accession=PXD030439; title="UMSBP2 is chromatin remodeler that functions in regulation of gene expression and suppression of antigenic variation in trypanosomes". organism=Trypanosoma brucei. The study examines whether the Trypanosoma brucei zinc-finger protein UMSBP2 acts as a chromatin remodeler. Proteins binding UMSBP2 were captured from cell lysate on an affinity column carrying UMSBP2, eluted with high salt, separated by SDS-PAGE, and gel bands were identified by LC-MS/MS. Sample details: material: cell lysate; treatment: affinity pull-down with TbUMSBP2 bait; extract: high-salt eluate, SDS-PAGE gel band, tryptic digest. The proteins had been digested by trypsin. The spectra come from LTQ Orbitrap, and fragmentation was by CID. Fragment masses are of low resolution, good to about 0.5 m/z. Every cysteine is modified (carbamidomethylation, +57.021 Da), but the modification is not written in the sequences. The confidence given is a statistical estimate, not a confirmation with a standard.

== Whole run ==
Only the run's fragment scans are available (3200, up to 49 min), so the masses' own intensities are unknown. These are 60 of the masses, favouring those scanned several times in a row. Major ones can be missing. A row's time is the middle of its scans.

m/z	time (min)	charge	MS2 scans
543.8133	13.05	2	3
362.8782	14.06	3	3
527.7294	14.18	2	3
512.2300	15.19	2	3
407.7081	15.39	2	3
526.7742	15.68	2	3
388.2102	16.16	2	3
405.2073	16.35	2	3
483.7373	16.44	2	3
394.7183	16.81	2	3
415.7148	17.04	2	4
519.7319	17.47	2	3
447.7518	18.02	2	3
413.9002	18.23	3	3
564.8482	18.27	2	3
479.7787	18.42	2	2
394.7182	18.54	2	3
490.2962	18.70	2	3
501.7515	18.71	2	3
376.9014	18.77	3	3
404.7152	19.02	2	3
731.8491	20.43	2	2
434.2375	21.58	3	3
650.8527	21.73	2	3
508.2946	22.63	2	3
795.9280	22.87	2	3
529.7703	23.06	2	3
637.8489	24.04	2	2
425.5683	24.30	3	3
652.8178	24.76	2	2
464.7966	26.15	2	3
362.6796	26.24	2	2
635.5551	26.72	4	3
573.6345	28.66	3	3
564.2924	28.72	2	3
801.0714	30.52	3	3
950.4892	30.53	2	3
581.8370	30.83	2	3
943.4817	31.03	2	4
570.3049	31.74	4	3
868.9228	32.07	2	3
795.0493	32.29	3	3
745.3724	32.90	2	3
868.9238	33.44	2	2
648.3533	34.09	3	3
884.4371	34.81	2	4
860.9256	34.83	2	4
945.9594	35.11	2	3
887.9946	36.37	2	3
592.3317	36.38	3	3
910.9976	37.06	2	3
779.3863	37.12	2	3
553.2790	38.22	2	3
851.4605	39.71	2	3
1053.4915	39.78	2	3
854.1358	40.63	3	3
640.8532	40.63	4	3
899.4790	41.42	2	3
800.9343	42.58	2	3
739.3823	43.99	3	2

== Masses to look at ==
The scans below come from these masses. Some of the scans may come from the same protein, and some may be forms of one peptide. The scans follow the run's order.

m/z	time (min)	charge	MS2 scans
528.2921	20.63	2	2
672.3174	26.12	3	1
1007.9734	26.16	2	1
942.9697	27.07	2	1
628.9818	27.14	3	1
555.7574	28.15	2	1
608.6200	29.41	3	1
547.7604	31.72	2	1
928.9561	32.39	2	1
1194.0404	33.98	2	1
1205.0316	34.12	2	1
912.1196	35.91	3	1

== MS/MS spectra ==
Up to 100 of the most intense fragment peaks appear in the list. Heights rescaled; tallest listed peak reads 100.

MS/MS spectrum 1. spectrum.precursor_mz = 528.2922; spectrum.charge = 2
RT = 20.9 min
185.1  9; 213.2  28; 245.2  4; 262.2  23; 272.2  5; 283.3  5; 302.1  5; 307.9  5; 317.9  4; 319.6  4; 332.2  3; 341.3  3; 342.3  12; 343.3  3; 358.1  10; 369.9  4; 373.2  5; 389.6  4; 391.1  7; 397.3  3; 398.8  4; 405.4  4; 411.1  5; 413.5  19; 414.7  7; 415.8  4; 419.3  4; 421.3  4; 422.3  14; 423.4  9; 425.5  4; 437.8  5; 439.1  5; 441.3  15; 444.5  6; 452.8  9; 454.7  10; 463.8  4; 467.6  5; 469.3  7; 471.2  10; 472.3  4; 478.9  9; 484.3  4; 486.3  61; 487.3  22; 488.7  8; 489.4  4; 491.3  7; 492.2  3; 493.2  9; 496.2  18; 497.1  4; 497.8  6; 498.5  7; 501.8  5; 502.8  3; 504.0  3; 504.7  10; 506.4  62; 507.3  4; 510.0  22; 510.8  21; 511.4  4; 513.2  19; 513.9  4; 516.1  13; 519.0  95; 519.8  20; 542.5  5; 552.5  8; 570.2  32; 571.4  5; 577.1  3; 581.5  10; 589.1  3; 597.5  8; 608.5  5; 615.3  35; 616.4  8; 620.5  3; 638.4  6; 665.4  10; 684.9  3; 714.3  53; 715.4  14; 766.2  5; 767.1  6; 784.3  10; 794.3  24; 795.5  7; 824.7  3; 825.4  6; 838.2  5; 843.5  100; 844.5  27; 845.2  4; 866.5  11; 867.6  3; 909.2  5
What each peak is:
m/z 185.1: a2
m/z 213.2: b2
m/z 332.2: y3
m/z 342.3: b3
m/z 422.3: y8++
m/z 441.3: b4
m/z 478.9: y9++
m/z 486.3: y5
m/z 487.3: y5 isotope
m/z 519.0: prec-H2O++
m/z 570.2: b5
m/z 571.4: b5 isotope
m/z 615.3: y6
m/z 616.4: y6 isotope
m/z 714.3: y7
m/z 715.4: y7 isotope
m/z 825.4: y8-H2O
m/z 843.5: y8
m/z 844.5: y8 isotope
Leading candidate: VLEVEPGNAK (99%)
From: peptidylprolyl isomerase (Tb10.61.0180, Q387Q5)

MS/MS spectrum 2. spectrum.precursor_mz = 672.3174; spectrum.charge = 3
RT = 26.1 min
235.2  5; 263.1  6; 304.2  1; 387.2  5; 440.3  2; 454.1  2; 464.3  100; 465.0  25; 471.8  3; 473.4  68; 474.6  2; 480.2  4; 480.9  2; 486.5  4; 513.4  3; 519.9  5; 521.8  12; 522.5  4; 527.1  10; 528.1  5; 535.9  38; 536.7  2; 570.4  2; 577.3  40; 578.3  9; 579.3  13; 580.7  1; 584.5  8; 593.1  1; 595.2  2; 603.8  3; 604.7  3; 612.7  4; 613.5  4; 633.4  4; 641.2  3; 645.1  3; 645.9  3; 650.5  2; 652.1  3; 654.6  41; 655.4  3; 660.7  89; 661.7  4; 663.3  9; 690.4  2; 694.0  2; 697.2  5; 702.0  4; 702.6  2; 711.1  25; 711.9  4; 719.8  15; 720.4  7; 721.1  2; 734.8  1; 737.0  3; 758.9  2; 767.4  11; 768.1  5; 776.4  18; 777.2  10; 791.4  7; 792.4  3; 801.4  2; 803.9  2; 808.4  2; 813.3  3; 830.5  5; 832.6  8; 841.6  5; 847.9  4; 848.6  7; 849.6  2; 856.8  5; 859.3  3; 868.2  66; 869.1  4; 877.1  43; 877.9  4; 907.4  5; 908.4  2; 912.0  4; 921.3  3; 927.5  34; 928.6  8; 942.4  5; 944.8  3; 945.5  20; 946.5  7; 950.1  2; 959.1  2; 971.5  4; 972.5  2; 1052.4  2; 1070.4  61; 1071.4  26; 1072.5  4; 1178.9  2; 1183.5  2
What each peak is:
m/z 235.2: a2
m/z 263.1: b2
m/z 464.3: y3
m/z 471.8: b9++
m/z 473.4: y8++
m/z 527.1: b10-H2O++ or b10-NH3++
m/z 535.9: b10++
m/z 577.3: y4
m/z 578.3: y4 isotope
m/z 584.5: b11++
m/z 612.7: b12++
m/z 654.6: b13-H2O++
m/z 663.3: b13++
m/z 690.4: y5
m/z 711.1: b14-H2O++
m/z 719.8: b14++
m/z 767.4: b15-H2O++
m/z 776.4: b15++
m/z 791.4: y6
m/z 792.4: y6 isotope
m/z 830.5: y7-H2O
m/z 832.6: y15-H2O++
m/z 841.6: y15++
m/z 848.6: y7
m/z 849.6: y7 isotope
m/z 877.1: y16++
m/z 927.5: y8-H2O
m/z 928.6: y8-H2O isotope
m/z 942.4: b9
m/z 945.5: y8
m/z 946.5: y8 isotope
m/z 1070.4: b10
m/z 1071.4: b10 isotope
Leading candidate: VYAGPHSDDQPGTLLCER (99%)
From: peptidylprolyl isomerase (Tb10.61.0180, Q387Q5)

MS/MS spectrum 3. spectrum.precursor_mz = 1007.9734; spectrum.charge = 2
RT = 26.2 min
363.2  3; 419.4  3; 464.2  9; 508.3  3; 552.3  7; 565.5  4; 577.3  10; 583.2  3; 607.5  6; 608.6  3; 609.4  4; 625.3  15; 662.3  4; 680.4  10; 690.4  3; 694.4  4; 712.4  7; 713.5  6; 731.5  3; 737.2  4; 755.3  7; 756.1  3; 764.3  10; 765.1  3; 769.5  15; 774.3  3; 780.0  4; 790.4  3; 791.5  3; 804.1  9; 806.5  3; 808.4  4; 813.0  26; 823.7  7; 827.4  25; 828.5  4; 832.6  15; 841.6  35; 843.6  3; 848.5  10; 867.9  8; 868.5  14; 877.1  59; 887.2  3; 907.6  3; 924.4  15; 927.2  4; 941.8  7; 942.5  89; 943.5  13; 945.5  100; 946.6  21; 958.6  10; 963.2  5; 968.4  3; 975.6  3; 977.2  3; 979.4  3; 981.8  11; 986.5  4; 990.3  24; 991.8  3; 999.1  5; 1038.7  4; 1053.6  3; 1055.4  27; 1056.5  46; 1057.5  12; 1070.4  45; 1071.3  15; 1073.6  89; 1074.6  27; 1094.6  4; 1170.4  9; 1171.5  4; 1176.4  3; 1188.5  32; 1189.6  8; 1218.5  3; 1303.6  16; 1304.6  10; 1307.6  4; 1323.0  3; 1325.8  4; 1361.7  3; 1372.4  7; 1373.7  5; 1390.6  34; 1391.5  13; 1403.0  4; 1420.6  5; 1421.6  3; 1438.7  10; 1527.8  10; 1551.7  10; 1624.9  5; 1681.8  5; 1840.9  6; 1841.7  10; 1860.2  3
Same neutral mass as scan 2, in a different charge state and at about the same time. Shared peaks include that scan's b10, y3, y4, y5, y7, y8, y15++ and y16++.
What each peak is:
m/z 363.2: a4
m/z 464.2: y3
m/z 577.3: y4
m/z 625.3: b6
m/z 690.4: y5
m/z 694.4: b7-H2O
m/z 712.4: b7
m/z 764.3: y13++
m/z 813.0: y14++
m/z 827.4: b8
m/z 828.5: b8 isotope
m/z 832.6: y15-H2O++
m/z 841.6: y15++
m/z 848.5: y7
m/z 877.1: y16++
m/z 924.4: b9-H2O
m/z 942.5: b9
m/z 943.5: b9 isotope
m/z 945.5: y8
m/z 946.6: y8 isotope
m/z 958.6: y17++
m/z 999.1: prec-H2O++
m/z 1056.5: y9-NH3
m/z 1057.5: y9-NH3 isotope
m/z 1070.4: b10
m/z 1071.3: b10 isotope
m/z 1073.6: y9
m/z 1074.6: y9 isotope
m/z 1188.5: y10
m/z 1189.6: y10 isotope
m/z 1303.6: y11
m/z 1304.6: y11 isotope
m/z 1307.6: b13-H2O
m/z 1390.6: y12
m/z 1391.5: y12 isotope
m/z 1420.6: b14-H2O
m/z 1438.7: b14
m/z 1527.8: y13
m/z 1551.7: b15
m/z 1681.8: y15
m/z 1840.9: b17
Leading candidate: VYAGPHSDDQPGTLLCER (99%)
From: peptidylprolyl isomerase (Tb10.61.0180, Q387Q5)

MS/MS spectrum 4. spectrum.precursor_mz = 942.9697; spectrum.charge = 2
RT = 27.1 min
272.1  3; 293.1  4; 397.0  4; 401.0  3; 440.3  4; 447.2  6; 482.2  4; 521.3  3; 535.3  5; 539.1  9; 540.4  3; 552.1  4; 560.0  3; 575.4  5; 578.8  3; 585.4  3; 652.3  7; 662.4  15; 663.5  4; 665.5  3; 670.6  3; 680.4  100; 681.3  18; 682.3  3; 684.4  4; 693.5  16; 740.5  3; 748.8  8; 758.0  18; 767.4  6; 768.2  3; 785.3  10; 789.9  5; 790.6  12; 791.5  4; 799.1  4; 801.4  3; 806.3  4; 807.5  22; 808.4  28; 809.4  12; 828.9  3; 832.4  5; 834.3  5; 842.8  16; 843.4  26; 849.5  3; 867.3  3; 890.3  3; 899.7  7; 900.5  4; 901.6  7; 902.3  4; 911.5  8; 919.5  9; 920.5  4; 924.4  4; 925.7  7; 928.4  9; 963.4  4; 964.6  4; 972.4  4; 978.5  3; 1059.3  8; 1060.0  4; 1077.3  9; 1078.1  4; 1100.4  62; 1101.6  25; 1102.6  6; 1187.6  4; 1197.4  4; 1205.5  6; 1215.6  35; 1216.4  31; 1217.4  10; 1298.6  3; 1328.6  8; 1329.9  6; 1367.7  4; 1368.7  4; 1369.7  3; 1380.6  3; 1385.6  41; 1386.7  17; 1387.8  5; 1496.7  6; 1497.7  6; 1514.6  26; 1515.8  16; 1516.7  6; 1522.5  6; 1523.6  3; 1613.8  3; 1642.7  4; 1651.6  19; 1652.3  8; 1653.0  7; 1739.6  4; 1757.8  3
What each peak is:
m/z 272.1: b3
m/z 482.2: b5-H2O
m/z 539.1: b6-H2O
m/z 652.3: b7-H2O
m/z 662.4: y6-H2O
m/z 663.5: y6-H2O isotope
m/z 680.4: y6
m/z 681.3: y6 isotope
m/z 693.5: y12++
m/z 748.8: y13-H2O++
m/z 758.0: y13++
m/z 767.4: b8-H2O
m/z 768.2: b8-H2O isotope
m/z 785.3: b8
m/z 807.5: y14++
m/z 808.4: y7
m/z 809.4: y7 isotope
m/z 842.8: y15++
m/z 919.5: y8-H2O
m/z 1077.3: b10
m/z 1078.1: b10 isotope
m/z 1100.4: y9
m/z 1101.6: y9 isotope
m/z 1187.6: b11-H2O
m/z 1197.4: y10-H2O
m/z 1205.5: b11
m/z 1215.6: y10
m/z 1216.4: y10 isotope
m/z 1328.6: y11
m/z 1367.7: y12-H2O
m/z 1385.6: y12
m/z 1386.7: y12 isotope
m/z 1496.7: y13-H2O
m/z 1497.7: y13-NH3
m/z 1514.6: y13
m/z 1613.8: y14
m/z 1651.6: b15
Leading candidate: SLAVEGIDYEKPGYESK (99%)
From: peptidylprolyl isomerase (Tb10.61.0180, Q387Q5)

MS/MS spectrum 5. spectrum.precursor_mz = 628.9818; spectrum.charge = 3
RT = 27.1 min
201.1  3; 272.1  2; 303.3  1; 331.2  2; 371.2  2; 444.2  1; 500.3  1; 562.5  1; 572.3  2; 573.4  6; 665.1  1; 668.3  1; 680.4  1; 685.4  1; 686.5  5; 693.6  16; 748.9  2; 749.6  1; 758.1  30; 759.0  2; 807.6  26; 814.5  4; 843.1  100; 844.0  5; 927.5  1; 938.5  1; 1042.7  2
The same neutral mass as scan 4, in a different charge state and at about the same time. Recurring here: that scan's b3, y12++, y13++, y14++ and y15++.
What each peak is:
m/z 201.1: b2
m/z 272.1: b3
m/z 371.2: b4
m/z 500.3: b5
m/z 693.6: y12++
m/z 758.1: y13++
m/z 807.6: y14++
m/z 843.1: y15++
Leading candidate: SLAVEGIDYEKPGYESK (90%)
From: peptidylprolyl isomerase (Tb10.61.0180, Q387Q5)

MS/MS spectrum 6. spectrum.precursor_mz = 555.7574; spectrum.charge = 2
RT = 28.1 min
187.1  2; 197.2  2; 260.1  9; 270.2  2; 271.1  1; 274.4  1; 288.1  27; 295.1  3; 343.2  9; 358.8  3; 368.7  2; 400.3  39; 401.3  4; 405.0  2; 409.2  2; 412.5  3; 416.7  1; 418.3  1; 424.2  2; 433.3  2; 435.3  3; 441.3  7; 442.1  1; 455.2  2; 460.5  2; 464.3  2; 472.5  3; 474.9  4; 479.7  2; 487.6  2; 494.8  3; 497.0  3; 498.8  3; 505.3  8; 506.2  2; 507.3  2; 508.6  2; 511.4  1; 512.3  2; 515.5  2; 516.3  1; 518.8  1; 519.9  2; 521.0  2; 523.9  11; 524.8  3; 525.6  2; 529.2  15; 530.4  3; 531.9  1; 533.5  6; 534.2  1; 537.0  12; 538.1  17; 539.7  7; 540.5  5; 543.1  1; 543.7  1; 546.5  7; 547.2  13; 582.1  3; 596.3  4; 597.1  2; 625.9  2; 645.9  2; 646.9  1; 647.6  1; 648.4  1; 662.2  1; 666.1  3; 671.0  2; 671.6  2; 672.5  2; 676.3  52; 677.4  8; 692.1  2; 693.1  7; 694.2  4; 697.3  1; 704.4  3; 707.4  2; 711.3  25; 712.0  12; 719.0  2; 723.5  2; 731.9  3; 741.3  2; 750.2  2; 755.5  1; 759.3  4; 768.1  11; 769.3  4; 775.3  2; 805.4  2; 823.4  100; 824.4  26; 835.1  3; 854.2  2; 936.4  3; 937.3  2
What each peak is:
m/z 260.1: a2
m/z 270.2: b2-H2O
m/z 288.1: b2
m/z 343.2: y3
m/z 400.3: y4
m/z 401.3: y4 isotope
m/z 435.3: b3
m/z 505.3: y8++
m/z 529.2: y5
m/z 530.4: y5 isotope
m/z 676.3: y6
m/z 677.4: y6 isotope
m/z 711.3: b5
m/z 750.2: b6-H2O
m/z 805.4: y7-H2O
m/z 823.4: y7
m/z 824.4: y7 isotope
m/z 936.4: b8
m/z 937.3: b8 isotope
Leading candidate: TWM(+15.99)FEGPAR (99%)
From: peptidylprolyl isomerase (Tb10.61.0180, Q387Q5)

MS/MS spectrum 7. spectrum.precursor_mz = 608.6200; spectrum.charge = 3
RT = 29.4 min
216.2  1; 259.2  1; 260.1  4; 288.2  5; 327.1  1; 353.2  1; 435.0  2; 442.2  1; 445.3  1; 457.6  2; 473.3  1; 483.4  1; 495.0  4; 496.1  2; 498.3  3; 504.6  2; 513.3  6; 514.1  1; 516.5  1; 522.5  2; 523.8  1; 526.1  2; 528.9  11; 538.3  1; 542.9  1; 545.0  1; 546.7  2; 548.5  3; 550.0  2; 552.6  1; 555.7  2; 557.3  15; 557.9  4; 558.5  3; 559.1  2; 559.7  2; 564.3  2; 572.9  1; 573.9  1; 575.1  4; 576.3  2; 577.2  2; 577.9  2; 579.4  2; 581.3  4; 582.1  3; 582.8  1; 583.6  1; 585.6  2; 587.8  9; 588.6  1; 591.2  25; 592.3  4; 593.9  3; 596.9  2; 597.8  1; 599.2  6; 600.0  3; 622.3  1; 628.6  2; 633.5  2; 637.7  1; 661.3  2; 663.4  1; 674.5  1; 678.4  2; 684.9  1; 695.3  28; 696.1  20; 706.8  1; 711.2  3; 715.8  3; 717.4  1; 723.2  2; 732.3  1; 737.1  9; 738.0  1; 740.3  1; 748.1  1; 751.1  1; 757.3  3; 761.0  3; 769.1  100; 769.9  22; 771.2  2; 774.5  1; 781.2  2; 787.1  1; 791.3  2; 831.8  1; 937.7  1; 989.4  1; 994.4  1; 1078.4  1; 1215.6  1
Compared with scan 6, this peptide measures about 713.34 Da heavier. Shared peaks include that scan's b2, b3 and b5.
What each peak is:
m/z 260.1: a2
m/z 288.2: b2
m/z 435.0: b3
m/z 528.9: y9++
m/z 546.7: b9++
m/z 557.3: y10++
m/z 582.1: b4
m/z 695.3: y12++
m/z 711.2: b5
m/z 761.0: b13++
m/z 769.1: y13++
Leading candidate: TWM(+15.99)FEGPARVEEAER (99%)
From: peptidylprolyl isomerase (Tb10.61.0180, Q387Q5)

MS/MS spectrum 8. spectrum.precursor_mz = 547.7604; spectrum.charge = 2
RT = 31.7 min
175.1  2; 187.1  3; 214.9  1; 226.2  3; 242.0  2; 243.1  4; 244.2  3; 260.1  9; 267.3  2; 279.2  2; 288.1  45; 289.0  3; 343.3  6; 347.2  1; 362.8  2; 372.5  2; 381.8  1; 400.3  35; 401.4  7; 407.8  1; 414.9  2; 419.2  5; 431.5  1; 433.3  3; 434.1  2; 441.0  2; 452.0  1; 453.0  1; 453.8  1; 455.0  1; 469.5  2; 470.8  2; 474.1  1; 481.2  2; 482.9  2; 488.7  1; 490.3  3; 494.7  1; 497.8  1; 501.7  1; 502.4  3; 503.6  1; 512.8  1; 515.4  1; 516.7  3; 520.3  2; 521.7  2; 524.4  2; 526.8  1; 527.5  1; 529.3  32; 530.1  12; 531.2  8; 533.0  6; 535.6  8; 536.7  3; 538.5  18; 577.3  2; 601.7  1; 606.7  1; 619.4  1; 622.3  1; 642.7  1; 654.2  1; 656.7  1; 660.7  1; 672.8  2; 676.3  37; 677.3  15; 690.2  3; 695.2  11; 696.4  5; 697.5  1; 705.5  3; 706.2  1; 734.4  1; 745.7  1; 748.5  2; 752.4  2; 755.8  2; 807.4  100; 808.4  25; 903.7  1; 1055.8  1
Compared with scan 6, this peptide measures about 15.99 Da lighter. Shared peaks include that scan's b2, y3, y4, y5 and y6. Shifted by that mass: scan 6's b3 to 419.2, b5 to 695.2, y7 to 807.4.
What each peak is:
m/z 175.1: y1
m/z 260.1: a2
m/z 288.1: b2
m/z 343.3: y3
m/z 400.3: y4
m/z 401.4: y4 isotope
m/z 419.2: b3
m/z 529.3: y5
m/z 530.1: y5 isotope
m/z 538.5: prec-H2O++
m/z 676.3: y6
m/z 695.2: b5
m/z 752.4: b6
m/z 807.4: y7
m/z 808.4: y7 isotope
Leading candidate: TWMFEGPAR (99%)
From: peptidylprolyl isomerase (Tb10.61.0180, Q387Q5)

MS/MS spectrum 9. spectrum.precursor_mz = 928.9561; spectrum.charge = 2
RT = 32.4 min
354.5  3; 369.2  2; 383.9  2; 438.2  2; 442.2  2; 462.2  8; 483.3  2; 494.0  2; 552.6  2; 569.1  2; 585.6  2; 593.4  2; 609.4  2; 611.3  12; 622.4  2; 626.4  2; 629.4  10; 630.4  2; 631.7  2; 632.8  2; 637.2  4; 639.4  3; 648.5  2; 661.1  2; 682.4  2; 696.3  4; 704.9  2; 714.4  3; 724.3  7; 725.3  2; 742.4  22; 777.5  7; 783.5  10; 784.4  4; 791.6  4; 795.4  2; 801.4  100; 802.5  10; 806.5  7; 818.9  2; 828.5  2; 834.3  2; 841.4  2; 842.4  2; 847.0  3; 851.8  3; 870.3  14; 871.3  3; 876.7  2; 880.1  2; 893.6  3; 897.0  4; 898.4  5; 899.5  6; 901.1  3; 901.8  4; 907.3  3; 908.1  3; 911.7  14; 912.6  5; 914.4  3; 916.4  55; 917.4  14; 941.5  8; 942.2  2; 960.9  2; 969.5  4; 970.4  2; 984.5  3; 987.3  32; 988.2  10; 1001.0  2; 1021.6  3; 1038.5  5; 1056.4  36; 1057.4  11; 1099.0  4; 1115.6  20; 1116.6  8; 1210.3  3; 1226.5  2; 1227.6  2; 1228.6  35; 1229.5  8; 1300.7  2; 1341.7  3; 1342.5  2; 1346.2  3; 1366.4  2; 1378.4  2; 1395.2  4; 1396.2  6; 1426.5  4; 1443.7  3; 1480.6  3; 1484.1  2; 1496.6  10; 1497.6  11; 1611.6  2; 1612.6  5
What each peak is:
m/z 462.2: y4
m/z 611.3: b6-H2O
m/z 629.4: b6
m/z 630.4: b6 isotope
m/z 714.4: a7
m/z 724.3: b7-H2O
m/z 725.3: b7-H2O isotope
m/z 742.4: b7
m/z 783.5: y7-H2O
m/z 801.4: y7
m/z 802.5: y7 isotope
m/z 842.4: a8
m/z 870.3: b8
m/z 871.3: b8 isotope
m/z 898.4: y8-H2O
m/z 899.5: y8-NH3
m/z 916.4: y8
m/z 917.4: y8 isotope
m/z 941.5: b9
m/z 969.5: y9-H2O
m/z 987.3: y9
m/z 988.2: y9 isotope
m/z 1038.5: b10-H2O
m/z 1056.4: b10
m/z 1057.4: b10 isotope
m/z 1115.6: y10
m/z 1116.6: y10 isotope
m/z 1228.6: y11
m/z 1229.5: y11 isotope
m/z 1341.7: y12
m/z 1496.6: b14
m/z 1497.6: b14 isotope
m/z 1611.6: b15
Leading candidate: GDLETILQADPQNTDAR (99%)
From: peptidylprolyl isomerase (Tb10.61.0180, Q387Q5)

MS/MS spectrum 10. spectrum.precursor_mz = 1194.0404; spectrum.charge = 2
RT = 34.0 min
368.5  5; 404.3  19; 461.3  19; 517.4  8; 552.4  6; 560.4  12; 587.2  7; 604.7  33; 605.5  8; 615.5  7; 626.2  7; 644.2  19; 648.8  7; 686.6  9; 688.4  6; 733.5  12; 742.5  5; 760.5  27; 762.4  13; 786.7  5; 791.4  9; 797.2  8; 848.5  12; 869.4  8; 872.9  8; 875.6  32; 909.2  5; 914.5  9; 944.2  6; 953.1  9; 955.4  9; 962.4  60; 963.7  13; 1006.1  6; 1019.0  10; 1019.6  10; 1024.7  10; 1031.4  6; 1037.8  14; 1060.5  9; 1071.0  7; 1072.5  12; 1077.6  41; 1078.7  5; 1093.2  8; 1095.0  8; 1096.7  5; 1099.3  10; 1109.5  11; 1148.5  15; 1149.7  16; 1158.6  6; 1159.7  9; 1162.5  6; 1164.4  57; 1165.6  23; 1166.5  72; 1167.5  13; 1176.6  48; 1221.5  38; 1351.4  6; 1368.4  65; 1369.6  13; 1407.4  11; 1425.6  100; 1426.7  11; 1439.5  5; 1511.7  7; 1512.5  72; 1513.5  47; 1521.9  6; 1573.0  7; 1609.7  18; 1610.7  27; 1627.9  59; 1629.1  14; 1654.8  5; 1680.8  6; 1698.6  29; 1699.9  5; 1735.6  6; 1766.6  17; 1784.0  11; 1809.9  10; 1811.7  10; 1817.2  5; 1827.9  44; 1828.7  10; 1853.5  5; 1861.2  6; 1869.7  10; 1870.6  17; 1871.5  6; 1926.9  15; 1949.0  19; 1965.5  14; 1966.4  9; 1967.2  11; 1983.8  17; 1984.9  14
What each peak is:
m/z 404.3: y4
m/z 461.3: b4
m/z 517.4: y5
m/z 560.4: b5
m/z 587.2: y6-NH3
m/z 733.5: y7
m/z 742.5: b7-H2O
m/z 760.5: b7
m/z 848.5: y8
m/z 875.6: b8
m/z 914.5: y18++
m/z 962.4: y9 or b9
m/z 1019.6: b10
m/z 1037.8: y20++
m/z 1077.6: y10
m/z 1078.7: y10 isotope
m/z 1148.5: b11-H2O
m/z 1158.6: y22++
m/z 1164.4: y11
m/z 1165.6: y11 isotope
m/z 1166.5: b11
m/z 1167.5: b11 isotope
m/z 1221.5: y12
m/z 1351.4: y13-NH3
m/z 1368.4: y13
m/z 1369.6: y13 isotope
m/z 1425.6: y14
m/z 1426.7: y14 isotope
m/z 1511.7: a15
m/z 1512.5: y15
m/z 1513.5: y15 isotope
m/z 1610.7: y16-NH3
m/z 1627.9: y16
m/z 1629.1: y16 isotope
m/z 1654.8: b16
m/z 1680.8: y17-H2O
m/z 1698.6: y17
m/z 1766.6: b17-NH3
m/z 1827.9: y18
m/z 1828.7: y18 isotope
m/z 1853.5: b18-NH3
m/z 1870.6: b18
m/z 1871.5: b18 isotope
m/z 1926.9: y19
m/z 1983.8: b19
m/z 1984.9: b19 isotope
Leading candidate: ALEFVEADSGFGSDNDESLASAR (99%)
From: peptidylprolyl isomerase (Tb10.61.0180, Q387Q5)

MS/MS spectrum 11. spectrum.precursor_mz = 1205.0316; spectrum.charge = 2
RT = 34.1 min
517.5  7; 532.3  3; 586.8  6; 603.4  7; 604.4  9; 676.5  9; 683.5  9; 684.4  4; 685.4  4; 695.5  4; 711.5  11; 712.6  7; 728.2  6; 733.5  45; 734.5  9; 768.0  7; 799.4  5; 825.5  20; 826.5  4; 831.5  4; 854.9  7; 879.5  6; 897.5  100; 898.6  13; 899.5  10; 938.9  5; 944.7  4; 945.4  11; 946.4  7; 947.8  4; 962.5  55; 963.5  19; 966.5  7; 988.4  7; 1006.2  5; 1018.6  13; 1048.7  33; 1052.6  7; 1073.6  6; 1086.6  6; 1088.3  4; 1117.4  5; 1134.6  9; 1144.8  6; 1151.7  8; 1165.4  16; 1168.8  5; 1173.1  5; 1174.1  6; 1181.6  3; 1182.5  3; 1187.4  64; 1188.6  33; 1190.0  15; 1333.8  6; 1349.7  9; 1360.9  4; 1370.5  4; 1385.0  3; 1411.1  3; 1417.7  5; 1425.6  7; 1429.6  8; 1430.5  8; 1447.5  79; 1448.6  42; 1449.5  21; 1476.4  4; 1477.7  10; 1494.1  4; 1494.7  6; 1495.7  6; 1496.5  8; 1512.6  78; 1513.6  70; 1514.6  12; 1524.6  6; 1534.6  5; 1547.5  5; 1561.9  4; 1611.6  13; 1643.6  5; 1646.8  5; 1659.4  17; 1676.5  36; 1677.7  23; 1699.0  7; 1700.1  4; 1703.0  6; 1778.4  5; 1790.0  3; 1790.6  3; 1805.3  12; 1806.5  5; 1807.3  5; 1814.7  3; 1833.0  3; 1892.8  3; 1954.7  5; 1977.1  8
Relative to scan 10, the neutral mass is about 21.98 Da heavier. Recurring here: that scan's y5, y7, y14 and y15. Moved by the same mass: scan 10's b8 to 897.5, b16 to 1676.5, b18 to 1892.8.
What each peak is:
m/z 517.5: y5
m/z 604.4: y6
m/z 683.5: a6
m/z 711.5: b6
m/z 712.6: b6 isotope
m/z 733.5: y7
m/z 734.5: y7 isotope
m/z 831.5: y8-NH3
m/z 879.5: b8-H2O
m/z 897.5: b8
m/z 898.6: b8 isotope
m/z 945.4: y9-NH3
m/z 946.4: y9-NH3 isotope
m/z 962.5: y9
m/z 963.5: y9 isotope
m/z 966.5: b9-H2O
m/z 1425.6: y14
m/z 1429.6: b14-H2O
m/z 1447.5: b14
m/z 1448.6: b14 isotope
m/z 1494.7: y15-H2O
m/z 1512.6: y15
m/z 1513.6: y15 isotope
m/z 1676.5: b16
m/z 1677.7: b16 isotope
m/z 1892.8: b18
Leading candidate: ALEFVEADSGFGSDNDESLASAR, carrying a sodium ion in place of a proton (+21.982 Da) at an undetermined site (90%)
From: peptidylprolyl isomerase (Tb10.61.0180, Q387Q5)

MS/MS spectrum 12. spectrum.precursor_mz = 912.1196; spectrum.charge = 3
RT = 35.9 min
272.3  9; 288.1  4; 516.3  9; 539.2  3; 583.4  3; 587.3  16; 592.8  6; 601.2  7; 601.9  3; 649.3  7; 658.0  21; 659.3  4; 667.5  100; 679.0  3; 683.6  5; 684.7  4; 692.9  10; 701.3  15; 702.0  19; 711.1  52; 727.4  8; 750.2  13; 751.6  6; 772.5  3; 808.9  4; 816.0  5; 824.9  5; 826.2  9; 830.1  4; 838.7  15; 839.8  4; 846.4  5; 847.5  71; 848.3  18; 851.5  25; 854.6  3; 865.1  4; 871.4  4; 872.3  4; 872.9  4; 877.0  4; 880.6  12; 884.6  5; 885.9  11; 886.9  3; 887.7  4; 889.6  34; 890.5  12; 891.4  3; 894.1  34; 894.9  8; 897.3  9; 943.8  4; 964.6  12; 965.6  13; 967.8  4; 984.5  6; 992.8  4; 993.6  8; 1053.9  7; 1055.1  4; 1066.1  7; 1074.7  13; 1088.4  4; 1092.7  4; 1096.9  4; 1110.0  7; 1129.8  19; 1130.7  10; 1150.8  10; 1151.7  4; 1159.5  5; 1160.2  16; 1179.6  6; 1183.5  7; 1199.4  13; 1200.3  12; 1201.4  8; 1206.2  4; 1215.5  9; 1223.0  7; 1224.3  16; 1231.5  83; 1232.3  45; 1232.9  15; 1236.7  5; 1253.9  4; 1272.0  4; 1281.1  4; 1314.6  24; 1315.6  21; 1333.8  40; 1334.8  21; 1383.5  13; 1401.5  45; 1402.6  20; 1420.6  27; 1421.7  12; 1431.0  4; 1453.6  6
What each peak is:
m/z 288.1: y2
m/z 516.3: y4
m/z 587.3: y5
m/z 658.0: b11++
m/z 667.5: y12++
m/z 701.3: b12++
m/z 711.1: y13++
m/z 750.2: y6 or b13++
m/z 851.5: y7
m/z 885.9: b16++
m/z 964.6: y8
m/z 1074.7: b19++
m/z 1092.7: y9
m/z 1110.0: b20++
m/z 1159.5: b21++
m/z 1179.6: y10
m/z 1183.5: b10-H2O
m/z 1215.5: b22-NH3++ or b22-H2O++
m/z 1224.3: b22++
m/z 1236.7: y11
m/z 1314.6: b11
m/z 1315.6: b11 isotope
m/z 1333.8: y12
m/z 1334.8: y12 isotope
m/z 1401.5: b12
m/z 1402.6: b12 isotope
m/z 1420.6: y13
m/z 1421.7: y13 isotope
Leading candidate: LSTEHNEEFNISPGSQLTYAVELR (99%)
From: peptidylprolyl isomerase (Tb10.61.0180, Q387Q5)

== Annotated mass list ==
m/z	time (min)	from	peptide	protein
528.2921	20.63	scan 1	VLEVEPGNAK	peptidylprolyl isomerase (Q387Q5)
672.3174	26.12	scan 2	VYAGPHSDDQPGTLLCER	peptidylprolyl isomerase (Q387Q5)
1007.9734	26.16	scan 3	VYAGPHSDDQPGTLLCER	peptidylprolyl isomerase (Q387Q5)
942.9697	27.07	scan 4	SLAVEGIDYEKPGYESK	peptidylprolyl isomerase (Q387Q5)
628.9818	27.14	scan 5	SLAVEGIDYEKPGYESK	peptidylprolyl isomerase (Q387Q5)
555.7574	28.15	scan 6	TWM(+15.99)FEGPAR	peptidylprolyl isomerase (Q387Q5)
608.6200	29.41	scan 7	TWM(+15.99)FEGPARVEEAER	peptidylprolyl isomerase (Q387Q5)
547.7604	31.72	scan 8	TWMFEGPAR	peptidylprolyl isomerase (Q387Q5)
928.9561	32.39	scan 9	GDLETILQADPQNTDAR	peptidylprolyl isomerase (Q387Q5)
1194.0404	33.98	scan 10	ALEFVEADSGFGSDNDESLASAR	peptidylprolyl isomerase (Q387Q5)
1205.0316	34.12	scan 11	ALEFVEADSGFGSDNDESLASAR + a sodium ion in place of a proton (+21.982 Da) (site open)	peptidylprolyl isomerase (Q387Q5)
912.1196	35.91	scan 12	LSTEHNEEFNISPGSQLTYAVELR	peptidylprolyl isomerase (Q387Q5)

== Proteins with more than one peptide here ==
- Scans 1, 2, 3, 4, 5, 6, 7, 8, 9, 10, 11 and 12: 8 peptides of peptidylprolyl isomerase (Tb10.61.0180, Q387Q5). These scans cover residues 157-173, 180-197, 234-257, 264-278, 302-324, 354-363 and 383-399 of its 425 residues.